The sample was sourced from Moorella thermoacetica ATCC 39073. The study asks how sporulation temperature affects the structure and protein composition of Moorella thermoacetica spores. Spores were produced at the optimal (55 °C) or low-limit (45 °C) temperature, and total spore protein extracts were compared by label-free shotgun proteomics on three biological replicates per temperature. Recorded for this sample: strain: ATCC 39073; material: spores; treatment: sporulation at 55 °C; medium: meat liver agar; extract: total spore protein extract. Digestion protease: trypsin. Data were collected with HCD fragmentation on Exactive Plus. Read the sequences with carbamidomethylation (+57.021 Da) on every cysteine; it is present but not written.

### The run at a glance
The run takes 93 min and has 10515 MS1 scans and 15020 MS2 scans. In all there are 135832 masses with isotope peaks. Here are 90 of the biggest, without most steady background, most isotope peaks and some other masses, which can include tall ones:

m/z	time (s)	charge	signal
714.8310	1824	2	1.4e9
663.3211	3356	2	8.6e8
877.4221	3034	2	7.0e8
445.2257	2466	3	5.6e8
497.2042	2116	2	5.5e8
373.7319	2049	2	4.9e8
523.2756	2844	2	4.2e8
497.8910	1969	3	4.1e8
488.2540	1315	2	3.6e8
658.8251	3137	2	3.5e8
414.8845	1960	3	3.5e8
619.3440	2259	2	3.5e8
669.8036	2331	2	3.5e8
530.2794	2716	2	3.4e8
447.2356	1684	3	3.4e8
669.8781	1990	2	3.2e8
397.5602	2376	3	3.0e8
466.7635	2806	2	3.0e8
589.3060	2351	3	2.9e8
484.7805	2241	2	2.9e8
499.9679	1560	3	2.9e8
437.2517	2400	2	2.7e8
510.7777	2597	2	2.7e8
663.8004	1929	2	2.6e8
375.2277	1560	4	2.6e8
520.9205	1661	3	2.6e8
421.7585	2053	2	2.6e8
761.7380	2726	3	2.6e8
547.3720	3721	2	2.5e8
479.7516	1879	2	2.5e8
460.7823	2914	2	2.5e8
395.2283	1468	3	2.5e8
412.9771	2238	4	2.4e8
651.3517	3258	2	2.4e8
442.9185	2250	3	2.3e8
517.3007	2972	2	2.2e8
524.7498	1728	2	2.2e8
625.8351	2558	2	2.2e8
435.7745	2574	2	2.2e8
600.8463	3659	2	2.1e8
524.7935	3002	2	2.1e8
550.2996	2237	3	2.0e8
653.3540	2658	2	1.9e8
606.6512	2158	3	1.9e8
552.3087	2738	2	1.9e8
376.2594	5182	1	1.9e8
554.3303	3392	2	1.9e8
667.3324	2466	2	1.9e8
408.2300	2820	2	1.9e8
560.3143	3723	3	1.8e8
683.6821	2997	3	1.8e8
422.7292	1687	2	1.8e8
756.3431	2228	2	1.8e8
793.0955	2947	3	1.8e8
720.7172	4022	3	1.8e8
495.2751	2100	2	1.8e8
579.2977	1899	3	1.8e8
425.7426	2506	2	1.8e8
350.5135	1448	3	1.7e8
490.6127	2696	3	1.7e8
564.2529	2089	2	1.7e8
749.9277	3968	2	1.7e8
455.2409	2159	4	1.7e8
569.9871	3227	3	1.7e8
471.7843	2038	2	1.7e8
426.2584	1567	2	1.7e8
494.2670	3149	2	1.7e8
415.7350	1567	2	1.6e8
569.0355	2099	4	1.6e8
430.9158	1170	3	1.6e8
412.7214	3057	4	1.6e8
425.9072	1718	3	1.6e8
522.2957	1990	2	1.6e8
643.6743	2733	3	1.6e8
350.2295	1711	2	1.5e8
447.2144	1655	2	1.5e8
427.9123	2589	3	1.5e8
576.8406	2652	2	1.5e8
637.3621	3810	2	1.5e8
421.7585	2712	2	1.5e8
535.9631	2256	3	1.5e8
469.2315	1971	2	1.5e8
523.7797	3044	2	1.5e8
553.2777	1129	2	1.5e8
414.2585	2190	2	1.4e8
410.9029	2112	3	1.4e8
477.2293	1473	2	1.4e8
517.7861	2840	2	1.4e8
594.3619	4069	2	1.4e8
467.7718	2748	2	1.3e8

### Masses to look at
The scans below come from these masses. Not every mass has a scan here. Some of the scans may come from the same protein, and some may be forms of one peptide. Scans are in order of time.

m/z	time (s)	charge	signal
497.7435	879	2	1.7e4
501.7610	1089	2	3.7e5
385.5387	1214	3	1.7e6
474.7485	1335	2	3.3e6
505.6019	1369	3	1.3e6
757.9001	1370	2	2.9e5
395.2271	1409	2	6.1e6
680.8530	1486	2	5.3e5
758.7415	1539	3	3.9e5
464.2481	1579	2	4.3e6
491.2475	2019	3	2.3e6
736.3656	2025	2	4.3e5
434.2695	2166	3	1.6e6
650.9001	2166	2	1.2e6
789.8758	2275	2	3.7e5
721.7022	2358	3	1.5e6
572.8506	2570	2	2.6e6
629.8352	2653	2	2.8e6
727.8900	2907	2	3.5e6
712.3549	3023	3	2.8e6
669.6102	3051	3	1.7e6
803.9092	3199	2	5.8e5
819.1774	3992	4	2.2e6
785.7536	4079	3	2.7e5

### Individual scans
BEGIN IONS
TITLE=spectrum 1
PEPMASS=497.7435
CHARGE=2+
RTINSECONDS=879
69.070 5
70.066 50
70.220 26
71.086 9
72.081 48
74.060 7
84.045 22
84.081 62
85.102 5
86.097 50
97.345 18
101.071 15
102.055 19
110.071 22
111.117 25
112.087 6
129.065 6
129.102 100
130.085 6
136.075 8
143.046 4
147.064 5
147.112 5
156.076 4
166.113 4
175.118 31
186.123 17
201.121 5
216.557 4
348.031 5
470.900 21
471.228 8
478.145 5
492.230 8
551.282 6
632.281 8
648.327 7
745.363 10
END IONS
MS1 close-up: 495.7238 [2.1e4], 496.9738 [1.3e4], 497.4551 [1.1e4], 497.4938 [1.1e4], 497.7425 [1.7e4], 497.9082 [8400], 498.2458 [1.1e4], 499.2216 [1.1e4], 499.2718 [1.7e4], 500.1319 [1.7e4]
Explained peaks: 175.118 = y1+ +R, 186.123 = b2+ +KG, 72.081 = Imm-V, 84.045 = Imm-E-H2O, 84.081 = Imm-K-NH3, 102.055 = Imm-E, 112.087 = Imm-R-NH3
Potential peptides:
  KGEMVMGSR (unlikely)
Protein: DUF917 family protein (Maut_00223, A0A1D7X706, Neomoorella thermoacetica), if the peptide is right

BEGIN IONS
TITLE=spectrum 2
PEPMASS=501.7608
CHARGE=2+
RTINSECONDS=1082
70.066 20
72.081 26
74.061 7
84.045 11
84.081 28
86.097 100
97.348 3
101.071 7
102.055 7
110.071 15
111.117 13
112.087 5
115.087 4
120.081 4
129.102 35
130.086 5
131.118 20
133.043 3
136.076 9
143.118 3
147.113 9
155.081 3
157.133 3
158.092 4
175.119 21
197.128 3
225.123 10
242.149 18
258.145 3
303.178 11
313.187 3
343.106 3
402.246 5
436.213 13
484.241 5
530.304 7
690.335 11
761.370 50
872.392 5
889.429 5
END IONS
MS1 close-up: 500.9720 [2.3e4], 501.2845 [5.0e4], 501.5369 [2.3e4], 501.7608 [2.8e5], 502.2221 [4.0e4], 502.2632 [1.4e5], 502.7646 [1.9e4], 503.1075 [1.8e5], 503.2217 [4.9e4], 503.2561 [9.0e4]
Explained peaks: 175.119 = y1+ +R, 303.178 = y3+ +GA, 402.246 = y4+ +V, 530.304 = y5+ +Q, 690.335 = y6+ +C, 761.370 = y7+ +A, 889.429 = y8+ +Q, 242.149 = b2+ +IQ, 313.187 = b3+ +A, 158.092 = y1-NH3+, 225.123 = b2-NH3+, 72.081 = Imm-V, 84.045 = Imm-Q-NH3, 86.097 = Imm-L/I, 101.071 = Imm-Q, 112.087 = Imm-R-NH3, 133.043 = Imm-C(cam)
Potential peptides:
  IQACQVGAR (confident)
Protein: 2,5-dihydroxypyridine 5,6-dioxygenase (Moth_0213, Q2RLZ1)

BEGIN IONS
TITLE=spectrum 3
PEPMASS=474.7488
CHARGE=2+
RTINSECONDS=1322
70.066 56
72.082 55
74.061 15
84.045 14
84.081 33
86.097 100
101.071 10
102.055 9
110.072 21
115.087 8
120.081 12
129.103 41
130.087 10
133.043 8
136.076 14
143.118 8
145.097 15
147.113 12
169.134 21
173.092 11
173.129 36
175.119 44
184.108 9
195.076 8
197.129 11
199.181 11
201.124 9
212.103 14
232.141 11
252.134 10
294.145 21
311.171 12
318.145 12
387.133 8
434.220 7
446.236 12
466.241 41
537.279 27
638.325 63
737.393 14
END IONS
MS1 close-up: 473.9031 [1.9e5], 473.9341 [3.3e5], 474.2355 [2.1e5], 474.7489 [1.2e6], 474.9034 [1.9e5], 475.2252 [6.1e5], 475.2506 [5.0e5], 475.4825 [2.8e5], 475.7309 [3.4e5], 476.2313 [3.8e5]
Explained peaks: 175.119 = y1+ +R, 466.241 = y4+ +GYA, 537.279 = y5+ +A, 638.325 = y6+ +T, 737.393 = y7+ +V, 212.103 = b2+ +NP, 311.171 = b3+ +V, 195.076 = b2-NH3+, 294.145 = b3-NH3+, 184.108 = a2+, 145.097 = int(TA-CO), 169.134 = int(PV-CO), 173.092 = int(TA), 173.129 = int(VT-CO), 197.129 = int(PV), 201.124 = int(VT), 70.066 = Imm-P, 72.082 = Imm-V, 74.061 = Imm-T, 136.076 = Imm-Y
Potential peptides:
  NPVTAGYAR (confident)
Protein: DUF917 family protein (Maut_00223, A0A1D7X706, Neomoorella thermoacetica)

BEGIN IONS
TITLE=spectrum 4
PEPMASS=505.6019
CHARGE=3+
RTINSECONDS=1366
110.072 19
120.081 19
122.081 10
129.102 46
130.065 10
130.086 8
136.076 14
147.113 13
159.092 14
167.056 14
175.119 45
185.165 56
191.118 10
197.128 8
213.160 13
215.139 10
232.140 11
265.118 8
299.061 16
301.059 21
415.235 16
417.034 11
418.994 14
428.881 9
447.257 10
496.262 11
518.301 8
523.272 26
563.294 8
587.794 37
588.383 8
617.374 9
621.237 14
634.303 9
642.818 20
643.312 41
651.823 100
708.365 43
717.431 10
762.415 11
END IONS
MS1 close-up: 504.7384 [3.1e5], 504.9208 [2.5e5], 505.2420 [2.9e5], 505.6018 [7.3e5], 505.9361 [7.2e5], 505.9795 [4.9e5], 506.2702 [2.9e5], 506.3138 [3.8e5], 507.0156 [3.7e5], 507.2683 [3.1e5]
Explained peaks: 175.119 = y1+ +R, 415.235 = y6++, 523.272 = y8++ +SE, 587.794 = y9++ +E, 651.823 = y10++ +Q, 708.365 = y11++ +L, 213.160 = b2+ +VL, 642.818 = y10-H2O++, 643.312 = y10-NH3++, 185.165 = a2+
Potential peptides:
  VLQESEQRELQR (confident)
Protein: Chemotaxis protein CheW (Moth_0741, Q2RKI0)

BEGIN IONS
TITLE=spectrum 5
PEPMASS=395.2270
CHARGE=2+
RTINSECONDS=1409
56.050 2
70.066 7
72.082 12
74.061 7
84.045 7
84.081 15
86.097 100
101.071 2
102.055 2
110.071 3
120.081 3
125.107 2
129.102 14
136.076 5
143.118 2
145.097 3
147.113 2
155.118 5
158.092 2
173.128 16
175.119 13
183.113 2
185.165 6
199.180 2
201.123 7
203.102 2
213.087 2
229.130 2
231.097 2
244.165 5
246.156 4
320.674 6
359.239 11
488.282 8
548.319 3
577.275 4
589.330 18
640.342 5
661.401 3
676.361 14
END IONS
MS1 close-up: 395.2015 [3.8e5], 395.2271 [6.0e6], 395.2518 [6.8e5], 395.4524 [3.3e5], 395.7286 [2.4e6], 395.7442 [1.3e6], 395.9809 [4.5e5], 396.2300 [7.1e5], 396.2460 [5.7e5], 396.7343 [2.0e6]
Explained peaks: 175.119 = y1+ +R, 246.156 = y2+ +A, 359.239 = y3+ +L, 488.282 = y4+ +E, 589.330 = y5+ +T, 676.361 = y6+ +S, 201.123 = b2+ +LS, 158.092 = y1-NH3+, 229.130 = y2-NH3+, 183.113 = b2-H2O+, 173.128 = a2+, 203.102 = int(TE-CO), 213.087 = int(TE-H2O), 231.097 = int(TE), 74.061 = Imm-T, 84.045 = Imm-E-H2O, 86.097 = Imm-L/I, 102.055 = Imm-E
Potential peptides:
  LSTELAR (confident)
Protein: 2,5-dihydroxypyridine 5,6-dioxygenase (Moth_0213, Q2RLZ1)

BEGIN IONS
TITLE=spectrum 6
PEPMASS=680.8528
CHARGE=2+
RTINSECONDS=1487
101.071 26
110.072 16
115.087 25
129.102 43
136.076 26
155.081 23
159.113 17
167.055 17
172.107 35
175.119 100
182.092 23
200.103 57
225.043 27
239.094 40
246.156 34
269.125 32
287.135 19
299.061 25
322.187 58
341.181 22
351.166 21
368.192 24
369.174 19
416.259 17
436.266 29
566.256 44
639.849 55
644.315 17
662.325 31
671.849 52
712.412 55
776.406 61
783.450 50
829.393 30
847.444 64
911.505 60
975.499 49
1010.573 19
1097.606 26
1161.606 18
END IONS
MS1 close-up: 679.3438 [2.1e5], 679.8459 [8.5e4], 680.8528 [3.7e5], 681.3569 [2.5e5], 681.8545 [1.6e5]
Explained peaks: 175.119 = y1+ +R, 246.156 = y2+ +A, 416.259 = y4+ +AV, 776.406 = y8+, 847.444 = y9+ +A, 975.499 = y10+ +Q, 1161.606 = y12+ +SV, 200.103 = b2+ +QA, 287.135 = b3+ +S, 712.412 = y8-CH4SO+, 783.450 = y9-CH4SO+, 911.505 = y10-CH4SO+, 1010.573 = y11-CH4SO+, 1097.606 = y12-CH4SO+, 182.092 = b2-H2O+, 269.125 = b3-H2O+, 368.192 = b4-H2O+, 369.174 = b4-NH3+, 101.071 = a1+, 172.107 = a2+, 671.849 = precursor-H2O++
Potential peptides:
  QASVQAGGM[Oxidation]VAVAR (confident)
Protein: DUF917 family protein (Maut_00223, A0A1D7X706, Neomoorella thermoacetica)

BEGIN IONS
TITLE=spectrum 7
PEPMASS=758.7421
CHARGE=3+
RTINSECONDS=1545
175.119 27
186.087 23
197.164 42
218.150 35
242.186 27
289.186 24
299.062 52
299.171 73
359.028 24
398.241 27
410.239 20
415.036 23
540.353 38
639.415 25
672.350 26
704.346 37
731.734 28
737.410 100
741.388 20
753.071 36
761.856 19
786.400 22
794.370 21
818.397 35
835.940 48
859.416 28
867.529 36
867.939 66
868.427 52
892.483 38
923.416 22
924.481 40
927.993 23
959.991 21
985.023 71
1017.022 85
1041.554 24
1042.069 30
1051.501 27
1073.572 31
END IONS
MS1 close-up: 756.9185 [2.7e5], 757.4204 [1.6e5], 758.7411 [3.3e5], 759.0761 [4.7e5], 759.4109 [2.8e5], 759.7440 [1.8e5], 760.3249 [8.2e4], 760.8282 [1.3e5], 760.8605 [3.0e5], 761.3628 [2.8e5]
Explained peaks: no ion series assigned
Potential peptides: unassigned

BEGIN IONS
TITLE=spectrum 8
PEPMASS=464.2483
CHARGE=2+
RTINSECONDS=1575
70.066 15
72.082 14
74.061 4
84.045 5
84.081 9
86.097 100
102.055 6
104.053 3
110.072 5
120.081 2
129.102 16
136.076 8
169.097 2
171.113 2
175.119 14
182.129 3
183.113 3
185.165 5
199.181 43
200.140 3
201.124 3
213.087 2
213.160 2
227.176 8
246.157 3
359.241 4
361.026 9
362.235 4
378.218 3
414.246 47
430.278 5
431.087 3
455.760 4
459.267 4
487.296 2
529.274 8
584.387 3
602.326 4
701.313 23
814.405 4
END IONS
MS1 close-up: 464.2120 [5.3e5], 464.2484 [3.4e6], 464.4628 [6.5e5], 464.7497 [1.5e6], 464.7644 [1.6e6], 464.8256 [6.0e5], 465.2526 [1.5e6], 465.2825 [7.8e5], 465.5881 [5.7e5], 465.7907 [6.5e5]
Explained peaks: 175.119 = y1+ +R, 246.157 = y2+ +A, 414.246 = y4+ +PA, 529.274 = y5+ +D, 814.405 = y8+ +LGD, 227.176 = b2+ +LL, 199.181 = a2+, 169.097 = int(PA), 171.113 = int(LG), 213.087 = int(DP), 70.066 = Imm-P, 86.097 = Imm-L/I
Potential peptides:
  LLGDDPAAR (confident)
Protein: 2,5-dihydroxypyridine 5,6-dioxygenase (Moth_0213, Q2RLZ1)

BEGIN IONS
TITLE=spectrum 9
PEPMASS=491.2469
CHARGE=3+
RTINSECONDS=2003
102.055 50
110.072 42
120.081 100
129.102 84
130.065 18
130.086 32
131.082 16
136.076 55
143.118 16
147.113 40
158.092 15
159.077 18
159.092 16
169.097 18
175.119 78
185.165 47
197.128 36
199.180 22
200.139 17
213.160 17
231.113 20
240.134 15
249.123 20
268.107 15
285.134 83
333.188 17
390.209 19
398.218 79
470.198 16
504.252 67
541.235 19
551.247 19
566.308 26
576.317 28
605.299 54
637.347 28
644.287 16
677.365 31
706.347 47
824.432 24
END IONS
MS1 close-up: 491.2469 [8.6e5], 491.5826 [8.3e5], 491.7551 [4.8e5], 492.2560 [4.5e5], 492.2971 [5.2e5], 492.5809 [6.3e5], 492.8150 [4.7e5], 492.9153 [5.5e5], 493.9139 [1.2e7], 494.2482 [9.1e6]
Explained peaks: 175.119 = y1+ +R, 390.209 = y3+ +NT, 504.252 = y4+ +N, 605.299 = y5+ +T, 706.347 = y6+ +T, 285.134 = b2+ +FH, 398.218 = b3+ +L, 566.308 = b5+ +PA, 637.347 = b6+ +A, 158.092 = y1-NH3+, 169.097 = int(PA), 240.134 = int(PAA), 102.055 = Imm-E, 110.072 = Imm-H, 120.081 = Imm-F
Potential peptides:
  FHLPAAETTNNTR (confident)
Protein: Chemotaxis protein CheW (Moth_0741, Q2RKI0)

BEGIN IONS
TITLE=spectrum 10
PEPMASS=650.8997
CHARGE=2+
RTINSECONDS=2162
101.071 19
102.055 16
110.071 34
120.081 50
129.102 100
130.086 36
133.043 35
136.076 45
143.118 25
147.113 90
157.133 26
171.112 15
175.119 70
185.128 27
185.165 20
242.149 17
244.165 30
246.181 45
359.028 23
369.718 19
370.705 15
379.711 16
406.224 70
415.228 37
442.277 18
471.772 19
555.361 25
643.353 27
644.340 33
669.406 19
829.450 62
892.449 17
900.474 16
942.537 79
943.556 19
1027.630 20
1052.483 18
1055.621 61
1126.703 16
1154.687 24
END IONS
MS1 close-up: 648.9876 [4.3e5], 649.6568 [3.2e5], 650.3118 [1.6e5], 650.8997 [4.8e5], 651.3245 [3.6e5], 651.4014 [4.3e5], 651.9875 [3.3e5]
Explained peaks: 147.113 = y1+ +K, 246.181 = y2+ +V, 379.711 = b7++, 829.450 = b8+ +A, 415.228 = b8++, 942.537 = b9+ +L, 471.772 = b9++, 1055.621 = b10+ +L, 1154.687 = b11+ +V, 129.102 = y1-H2O+, 130.086 = y1-NH3+, 370.705 = b7-H2O++, 406.224 = b8-H2O++, 1027.630 = a10+, 157.133 = int(AL-CO), 185.128 = int(AL), 101.071 = Imm-Q
Potential peptides:
  RLSTAQTALLVK (probable)
Protein: 2,5-dihydroxypyridine 5,6-dioxygenase (Moth_0213, Q2RLZ1)
Another precursor seems to contribute: RLTAINCACFTPNKER, charge 3, m/z 650.99; its peaks: 175.119 = y1+, 442.277 = b4+, 555.361 = b5+, 643.353 = y5+, 669.406 = b6+, 900.474 = b8+

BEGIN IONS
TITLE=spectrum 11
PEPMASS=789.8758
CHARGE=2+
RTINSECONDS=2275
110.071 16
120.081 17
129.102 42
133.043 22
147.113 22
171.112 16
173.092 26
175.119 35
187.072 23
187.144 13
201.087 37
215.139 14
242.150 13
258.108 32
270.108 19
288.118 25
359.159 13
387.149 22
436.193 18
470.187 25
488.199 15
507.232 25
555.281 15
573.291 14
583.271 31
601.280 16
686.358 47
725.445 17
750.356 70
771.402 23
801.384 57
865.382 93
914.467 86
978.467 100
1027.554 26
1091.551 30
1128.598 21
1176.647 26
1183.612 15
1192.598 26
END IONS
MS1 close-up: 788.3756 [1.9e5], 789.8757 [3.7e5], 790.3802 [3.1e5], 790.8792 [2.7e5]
Explained peaks: 175.119 = y1+ +R, 436.193 = y4+ +GM[Oxidation]G, 507.232 = y5+ +A, 750.356 = y8+ +GSV, 865.382 = y9+ +D, 978.467 = y10+ +I, 1091.551 = y11+ +I, 1192.598 = y12+ +T, 201.087 = b2+ +AE, 258.108 = b3+ +G, 387.149 = b4+ +E, 488.199 = b5+ +T, 601.280 = b6+ +I, 686.358 = y8-CH4SO+, 801.384 = y9-CH4SO+, 914.467 = y10-CH4SO+, 1027.554 = y11-CH4SO+, 1128.598 = y12-CH4SO+, 470.187 = b5-H2O+, 583.271 = b6-H2O+, 173.092 = a2+, 573.291 = a6+, 171.112 = int(VA), 187.072 = int(EG), 187.144 = int(TI-CO), 215.139 = int(TI), 270.108 = int(GET-H2O), 288.118 = int(GET)
Potential peptides:
  AEGETIIDGSVAGM[Oxidation]GR (confident)
Protein: 2,5-dihydroxypyridine 5,6-dioxygenase (Moth_0213, Q2RLZ1)

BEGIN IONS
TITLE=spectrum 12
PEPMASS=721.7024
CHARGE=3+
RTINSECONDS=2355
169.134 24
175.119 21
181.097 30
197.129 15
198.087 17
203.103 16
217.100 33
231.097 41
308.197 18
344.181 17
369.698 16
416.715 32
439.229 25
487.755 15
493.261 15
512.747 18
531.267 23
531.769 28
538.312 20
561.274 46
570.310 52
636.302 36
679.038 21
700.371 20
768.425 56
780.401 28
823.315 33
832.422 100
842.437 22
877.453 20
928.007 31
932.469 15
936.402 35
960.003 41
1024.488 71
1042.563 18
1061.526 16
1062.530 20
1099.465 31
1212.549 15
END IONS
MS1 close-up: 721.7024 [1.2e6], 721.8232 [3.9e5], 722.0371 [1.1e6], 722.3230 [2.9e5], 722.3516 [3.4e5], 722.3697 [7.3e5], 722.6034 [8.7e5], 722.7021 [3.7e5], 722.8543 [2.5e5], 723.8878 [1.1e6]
Explained peaks: 636.302 = y6+, 832.422 = y8+ +PV, 416.715 = y8++, 1042.563 = y10+ +PL, 570.310 = y11++ +P, 960.003 = y19++, 1024.488 = b10+, 512.747 = b10++, 561.274 = b11++ +P, 768.425 = y8-CH4SO+, 538.312 = y11-CH4SO++, 928.007 = y19-CH4SO++, 181.097 = b2-CH4SO+, 217.100 = a2+, 700.371 = precursor-CH4SO+++, 169.134 = int(PV-CO), 197.129 = int(PV), 308.197 = int(PPL)
Potential peptides:
  M[Oxidation]PPTARPGAEPPLPVAAAM[Oxidation]EK (probable)
Protein: 2,5-dihydroxypyridine 5,6-dioxygenase (Moth_0213, Q2RLZ1)

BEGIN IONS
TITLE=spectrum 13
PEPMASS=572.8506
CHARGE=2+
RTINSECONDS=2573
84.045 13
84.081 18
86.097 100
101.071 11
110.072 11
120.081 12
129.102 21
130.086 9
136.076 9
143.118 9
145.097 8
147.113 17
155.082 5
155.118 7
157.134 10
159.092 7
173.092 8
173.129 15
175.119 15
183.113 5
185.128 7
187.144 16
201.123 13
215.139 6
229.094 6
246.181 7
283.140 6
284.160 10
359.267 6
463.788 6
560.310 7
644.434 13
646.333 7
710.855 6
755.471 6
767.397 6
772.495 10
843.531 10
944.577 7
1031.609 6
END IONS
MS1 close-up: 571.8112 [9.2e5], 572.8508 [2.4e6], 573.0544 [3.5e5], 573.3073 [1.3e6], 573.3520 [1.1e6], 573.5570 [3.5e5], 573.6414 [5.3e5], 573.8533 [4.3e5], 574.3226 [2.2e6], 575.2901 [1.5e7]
Explained peaks: 147.113 = y1+ +K, 246.181 = y2+ +V, 359.267 = y3+ +L, 644.434 = y6+ +TAL, 772.495 = y7+ +Q, 843.531 = y8+ +A, 944.577 = y9+ +T, 1031.609 = y10+ +S, 201.123 = b2+ +LS, 129.102 = y1-H2O+, 130.086 = y1-NH3+, 755.471 = y7-NH3+, 463.788 = y9-H2O++, 183.113 = b2-H2O+, 284.160 = b3-H2O+, 173.129 = a2+, 145.097 = int(TA-CO), 155.082 = int(TA-H2O), 157.134 = int(AL-CO), 173.092 = int(TA), 185.128 = int(AL), 84.045 = Imm-Q-NH3, 84.081 = Imm-K-NH3, 86.097 = Imm-L/I, 101.071 = Imm-Q
Potential peptides:
  LSTAQTALLVK (confident)
Protein: 2,5-dihydroxypyridine 5,6-dioxygenase (Moth_0213, Q2RLZ1)

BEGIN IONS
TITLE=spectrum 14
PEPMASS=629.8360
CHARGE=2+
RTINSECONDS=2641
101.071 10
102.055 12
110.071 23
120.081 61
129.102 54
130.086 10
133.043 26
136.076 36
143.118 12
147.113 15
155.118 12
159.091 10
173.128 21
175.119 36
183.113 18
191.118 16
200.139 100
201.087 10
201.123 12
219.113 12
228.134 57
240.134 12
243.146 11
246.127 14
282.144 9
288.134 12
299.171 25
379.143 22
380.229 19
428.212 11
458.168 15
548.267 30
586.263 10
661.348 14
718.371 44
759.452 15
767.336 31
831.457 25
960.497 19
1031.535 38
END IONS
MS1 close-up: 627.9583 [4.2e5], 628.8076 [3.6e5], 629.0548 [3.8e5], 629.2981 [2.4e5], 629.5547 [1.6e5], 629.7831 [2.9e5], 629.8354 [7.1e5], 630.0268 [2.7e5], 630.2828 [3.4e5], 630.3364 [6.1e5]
Explained peaks: 147.113 = y1+ +K, 548.267 = y5+, 661.348 = y6+ +I, 718.371 = y7+ +G, 831.457 = y8+ +L, 960.497 = y9+ +E, 1031.535 = y10+ +A, 228.134 = b2+ +NL, 299.171 = b3+ +A, 428.212 = b4+ +E, 129.102 = y1-H2O+, 130.086 = y1-NH3+, 282.144 = b3-NH3+, 200.139 = a2+, 201.087 = int(AE), 102.055 = Imm-E
Potential peptides:
  NLAELGIGTNEK (confident)
Protein: 2,5-dihydroxypyridine 5,6-dioxygenase (Moth_0213, Q2RLZ1)

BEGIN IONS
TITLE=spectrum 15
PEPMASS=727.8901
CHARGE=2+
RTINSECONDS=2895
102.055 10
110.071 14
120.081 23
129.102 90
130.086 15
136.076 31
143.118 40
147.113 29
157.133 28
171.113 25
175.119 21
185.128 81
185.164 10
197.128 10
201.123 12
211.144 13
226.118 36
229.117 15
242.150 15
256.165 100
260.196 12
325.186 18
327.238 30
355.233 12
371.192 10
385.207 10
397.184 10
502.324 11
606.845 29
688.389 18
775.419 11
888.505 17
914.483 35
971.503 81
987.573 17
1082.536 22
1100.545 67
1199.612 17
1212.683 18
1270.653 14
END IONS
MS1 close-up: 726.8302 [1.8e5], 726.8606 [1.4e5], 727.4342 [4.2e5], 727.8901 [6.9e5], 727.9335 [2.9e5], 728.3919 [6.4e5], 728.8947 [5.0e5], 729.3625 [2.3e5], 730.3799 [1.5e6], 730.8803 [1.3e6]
Explained peaks: 147.113 = y1+ +K, 260.196 = y2+ +L, 502.324 = y4+ +EL, 688.389 = y6+ +GE, 914.483 = y8+ +PE, 971.503 = y9+ +G, 1100.545 = y10+ +E, 1199.612 = y11+ +V, 1270.653 = y12+ +A, 185.128 = b2+ +LA, 256.165 = b3+ +A, 355.233 = b4+ +V, 129.102 = y1-H2O+, 130.086 = y1-NH3+, 1082.536 = y10-H2O+, 157.133 = a2+, 327.238 = a4+, 143.118 = int(AV-CO), 171.113 = int(AV), 201.123 = int(VE-CO), 229.117 = int(VE), 242.150 = int(AAV), 371.192 = int(AAVE), 102.055 = Imm-E
Potential peptides:
  LAAVEGPEGEELLK (confident)
Protein: 2,5-dihydroxypyridine 5,6-dioxygenase (Moth_0213, Q2RLZ1)

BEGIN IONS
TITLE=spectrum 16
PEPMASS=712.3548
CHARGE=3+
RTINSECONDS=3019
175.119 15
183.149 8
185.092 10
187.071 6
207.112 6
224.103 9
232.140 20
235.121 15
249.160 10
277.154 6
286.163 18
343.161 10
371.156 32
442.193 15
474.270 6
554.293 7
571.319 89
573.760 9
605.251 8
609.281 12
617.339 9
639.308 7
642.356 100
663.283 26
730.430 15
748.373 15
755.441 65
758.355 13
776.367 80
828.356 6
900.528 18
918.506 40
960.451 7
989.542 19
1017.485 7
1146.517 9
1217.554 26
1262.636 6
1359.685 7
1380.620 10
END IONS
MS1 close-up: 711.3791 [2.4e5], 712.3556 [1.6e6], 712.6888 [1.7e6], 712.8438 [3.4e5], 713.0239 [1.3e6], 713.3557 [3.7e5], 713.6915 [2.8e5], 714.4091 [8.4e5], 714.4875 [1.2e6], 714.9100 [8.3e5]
Explained peaks: 175.119 = y1+ +R, 232.140 = y2+ +G, 474.270 = y4+ +LE, 571.319 = y5+ +P, 286.163 = y5++, 642.356 = y6+ +A, 755.441 = y7+ +I, 918.506 = y8+ +Y, 989.542 = y9+ +A, 1262.636 = y12+ +SGE, 1359.685 = y13+ +P, 235.121 = b2+ +HP, 663.283 = b7+, 776.367 = b8+ +L, 960.451 = b10+ +PS, 1146.517 = b12+ +GE, 573.760 = b12++, 1217.554 = b13+ +A, 609.281 = b13++, 1380.620 = b14+ +Y, 554.293 = y5-NH3+, 758.355 = b8-H2O+, 748.373 = a8+, 185.092 = int(PS), 187.071 = int(GE), 249.160 = int(YI-CO), 277.154 = int(YI), 371.156 = int(PSGE), 442.193 = int(PSGEA)
Potential peptides:
  HPGEAGNLPSGEAYIAPLEGR (confident)
Protein: 2,5-dihydroxypyridine 5,6-dioxygenase (Moth_0213, Q2RLZ1)

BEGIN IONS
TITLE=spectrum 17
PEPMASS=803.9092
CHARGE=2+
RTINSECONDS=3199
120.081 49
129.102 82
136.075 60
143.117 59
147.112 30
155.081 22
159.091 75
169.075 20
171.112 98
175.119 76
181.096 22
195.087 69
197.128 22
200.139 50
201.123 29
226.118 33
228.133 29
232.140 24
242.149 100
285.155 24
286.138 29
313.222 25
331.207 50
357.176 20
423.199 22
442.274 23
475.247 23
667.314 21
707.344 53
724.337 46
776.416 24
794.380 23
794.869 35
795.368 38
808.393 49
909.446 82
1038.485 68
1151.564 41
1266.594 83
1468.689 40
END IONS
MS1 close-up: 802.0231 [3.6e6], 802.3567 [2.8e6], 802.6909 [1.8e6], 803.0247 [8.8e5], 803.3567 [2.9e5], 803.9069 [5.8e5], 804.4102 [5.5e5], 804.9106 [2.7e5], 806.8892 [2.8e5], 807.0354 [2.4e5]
Explained peaks: 175.119 = y1+ +R, 232.140 = y2+ +G, 331.207 = y3+ +V, 707.344 = y7+, 808.393 = y8+ +T, 909.446 = y9+ +T, 1038.485 = y10+ +E, 1151.564 = y11+ +L, 1266.594 = y12+ +D, 171.112 = b2+ +VA, 242.149 = b3+ +A, 143.117 = a2+, 286.138 = int(AVD), 357.176 = int(AAVD), 120.081 = Imm-F
Potential peptides:
  VAAVDLETTGGFDVGR (confident)
Protein: DUF917 family protein (Maut_00223, A0A1D7X706, Neomoorella thermoacetica)

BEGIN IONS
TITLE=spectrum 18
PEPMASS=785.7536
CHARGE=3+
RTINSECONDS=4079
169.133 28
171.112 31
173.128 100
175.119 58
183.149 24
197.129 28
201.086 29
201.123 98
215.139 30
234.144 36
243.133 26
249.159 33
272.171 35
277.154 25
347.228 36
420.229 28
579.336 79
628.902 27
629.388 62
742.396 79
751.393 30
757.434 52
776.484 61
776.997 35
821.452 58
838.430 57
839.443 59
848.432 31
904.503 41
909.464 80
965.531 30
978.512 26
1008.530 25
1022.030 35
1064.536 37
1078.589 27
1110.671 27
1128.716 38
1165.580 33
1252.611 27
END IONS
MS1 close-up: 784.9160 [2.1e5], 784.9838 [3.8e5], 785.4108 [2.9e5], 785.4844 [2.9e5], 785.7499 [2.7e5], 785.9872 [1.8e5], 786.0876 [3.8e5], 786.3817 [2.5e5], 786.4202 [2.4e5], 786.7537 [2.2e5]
Explained peaks: 965.531 = y9+, 742.396 = b7+, 839.443 = b8+ +P, 1064.536 = y20-NH3++, 821.452 = b8-H2O+, 183.149 = a2+
Potential peptides:
  LPTTSIEPPPPM[Oxidation]ISGIDVAYLK (possible)
  IDPLVSYGGSHLIGWMLANRR (unlikely)
More than one peptide fits the precursor and some of the fragments.
Protein: Chemotaxis protein CheW (Moth_0741, Q2RKI0), if the peptide is right

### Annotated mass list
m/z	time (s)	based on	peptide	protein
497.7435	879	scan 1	KGEMVMGSR (only a guess)	DUF917 family protein (A0A1D7X706), if the peptide is right
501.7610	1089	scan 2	IQACQVGAR	2,5-dihydroxypyridine 5,6-dioxygenase (Q2RLZ1)
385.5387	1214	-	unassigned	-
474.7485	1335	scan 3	NPVTAGYAR	DUF917 family protein (A0A1D7X706)
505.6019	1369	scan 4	VLQESEQRELQR	Chemotaxis protein CheW (Q2RKI0)
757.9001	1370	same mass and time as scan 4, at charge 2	VLQESEQRELQR	Chemotaxis protein CheW (Q2RKI0)
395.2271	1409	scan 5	LSTELAR	2,5-dihydroxypyridine 5,6-dioxygenase (Q2RLZ1)
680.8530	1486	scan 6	QASVQAGGM[Oxidation]VAVAR	DUF917 family protein (A0A1D7X706)
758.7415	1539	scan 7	unassigned	-
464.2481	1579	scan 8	LLGDDPAAR	2,5-dihydroxypyridine 5,6-dioxygenase (Q2RLZ1)
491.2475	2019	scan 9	FHLPAAETTNNTR	Chemotaxis protein CheW (Q2RKI0)
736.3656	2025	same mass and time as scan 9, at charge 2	FHLPAAETTNNTR	Chemotaxis protein CheW (Q2RKI0)
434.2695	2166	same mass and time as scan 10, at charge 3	RLSTAQTALLVK	2,5-dihydroxypyridine 5,6-dioxygenase (Q2RLZ1)
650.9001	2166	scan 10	RLSTAQTALLVK	2,5-dihydroxypyridine 5,6-dioxygenase (Q2RLZ1)
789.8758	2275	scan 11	AEGETIIDGSVAGM[Oxidation]GR	2,5-dihydroxypyridine 5,6-dioxygenase (Q2RLZ1)
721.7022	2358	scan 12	M[Oxidation]PPTARPGAEPPLPVAAAM[Oxidation]EK	2,5-dihydroxypyridine 5,6-dioxygenase (Q2RLZ1)
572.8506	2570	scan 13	LSTAQTALLVK	2,5-dihydroxypyridine 5,6-dioxygenase (Q2RLZ1)
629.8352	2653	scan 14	NLAELGIGTNEK	2,5-dihydroxypyridine 5,6-dioxygenase (Q2RLZ1)
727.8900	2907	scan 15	LAAVEGPEGEELLK	2,5-dihydroxypyridine 5,6-dioxygenase (Q2RLZ1)
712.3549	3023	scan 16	HPGEAGNLPSGEAYIAPLEGR	2,5-dihydroxypyridine 5,6-dioxygenase (Q2RLZ1)
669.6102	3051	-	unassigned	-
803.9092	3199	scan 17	VAAVDLETTGGFDVGR	DUF917 family protein (A0A1D7X706)
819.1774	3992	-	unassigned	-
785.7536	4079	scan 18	LPTTSIEPPPPM[Oxidation]ISGIDVAYLK (uncertain)	Chemotaxis protein CheW (Q2RKI0), if the peptide is right

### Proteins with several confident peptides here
- Scans 2, 5, 8, 10, 11, 12, 13, 14, 15 and 16: 10 peptides of 2,5-dihydroxypyridine 5,6-dioxygenase (Moth_0213, Q2RLZ1). These scans cover residues 55-75, 94-102, 129-147, 170-206 and 220-254 of its 315 residues.
- Scans 3, 6 and 17: 3 peptides of DUF917 family protein (Maut_00223, A0A1D7X706, Neomoorella thermoacetica). These scans cover residues 189-211 and 258-273 of its 369 residues. Scan 1 may belong here too.
- Scans 4 and 9: 2 peptides of Chemotaxis protein CheW (Moth_0741, Q2RKI0). These scans cover residues 67-79 and 142-153 of its 162 residues. Scan 18 may belong here too.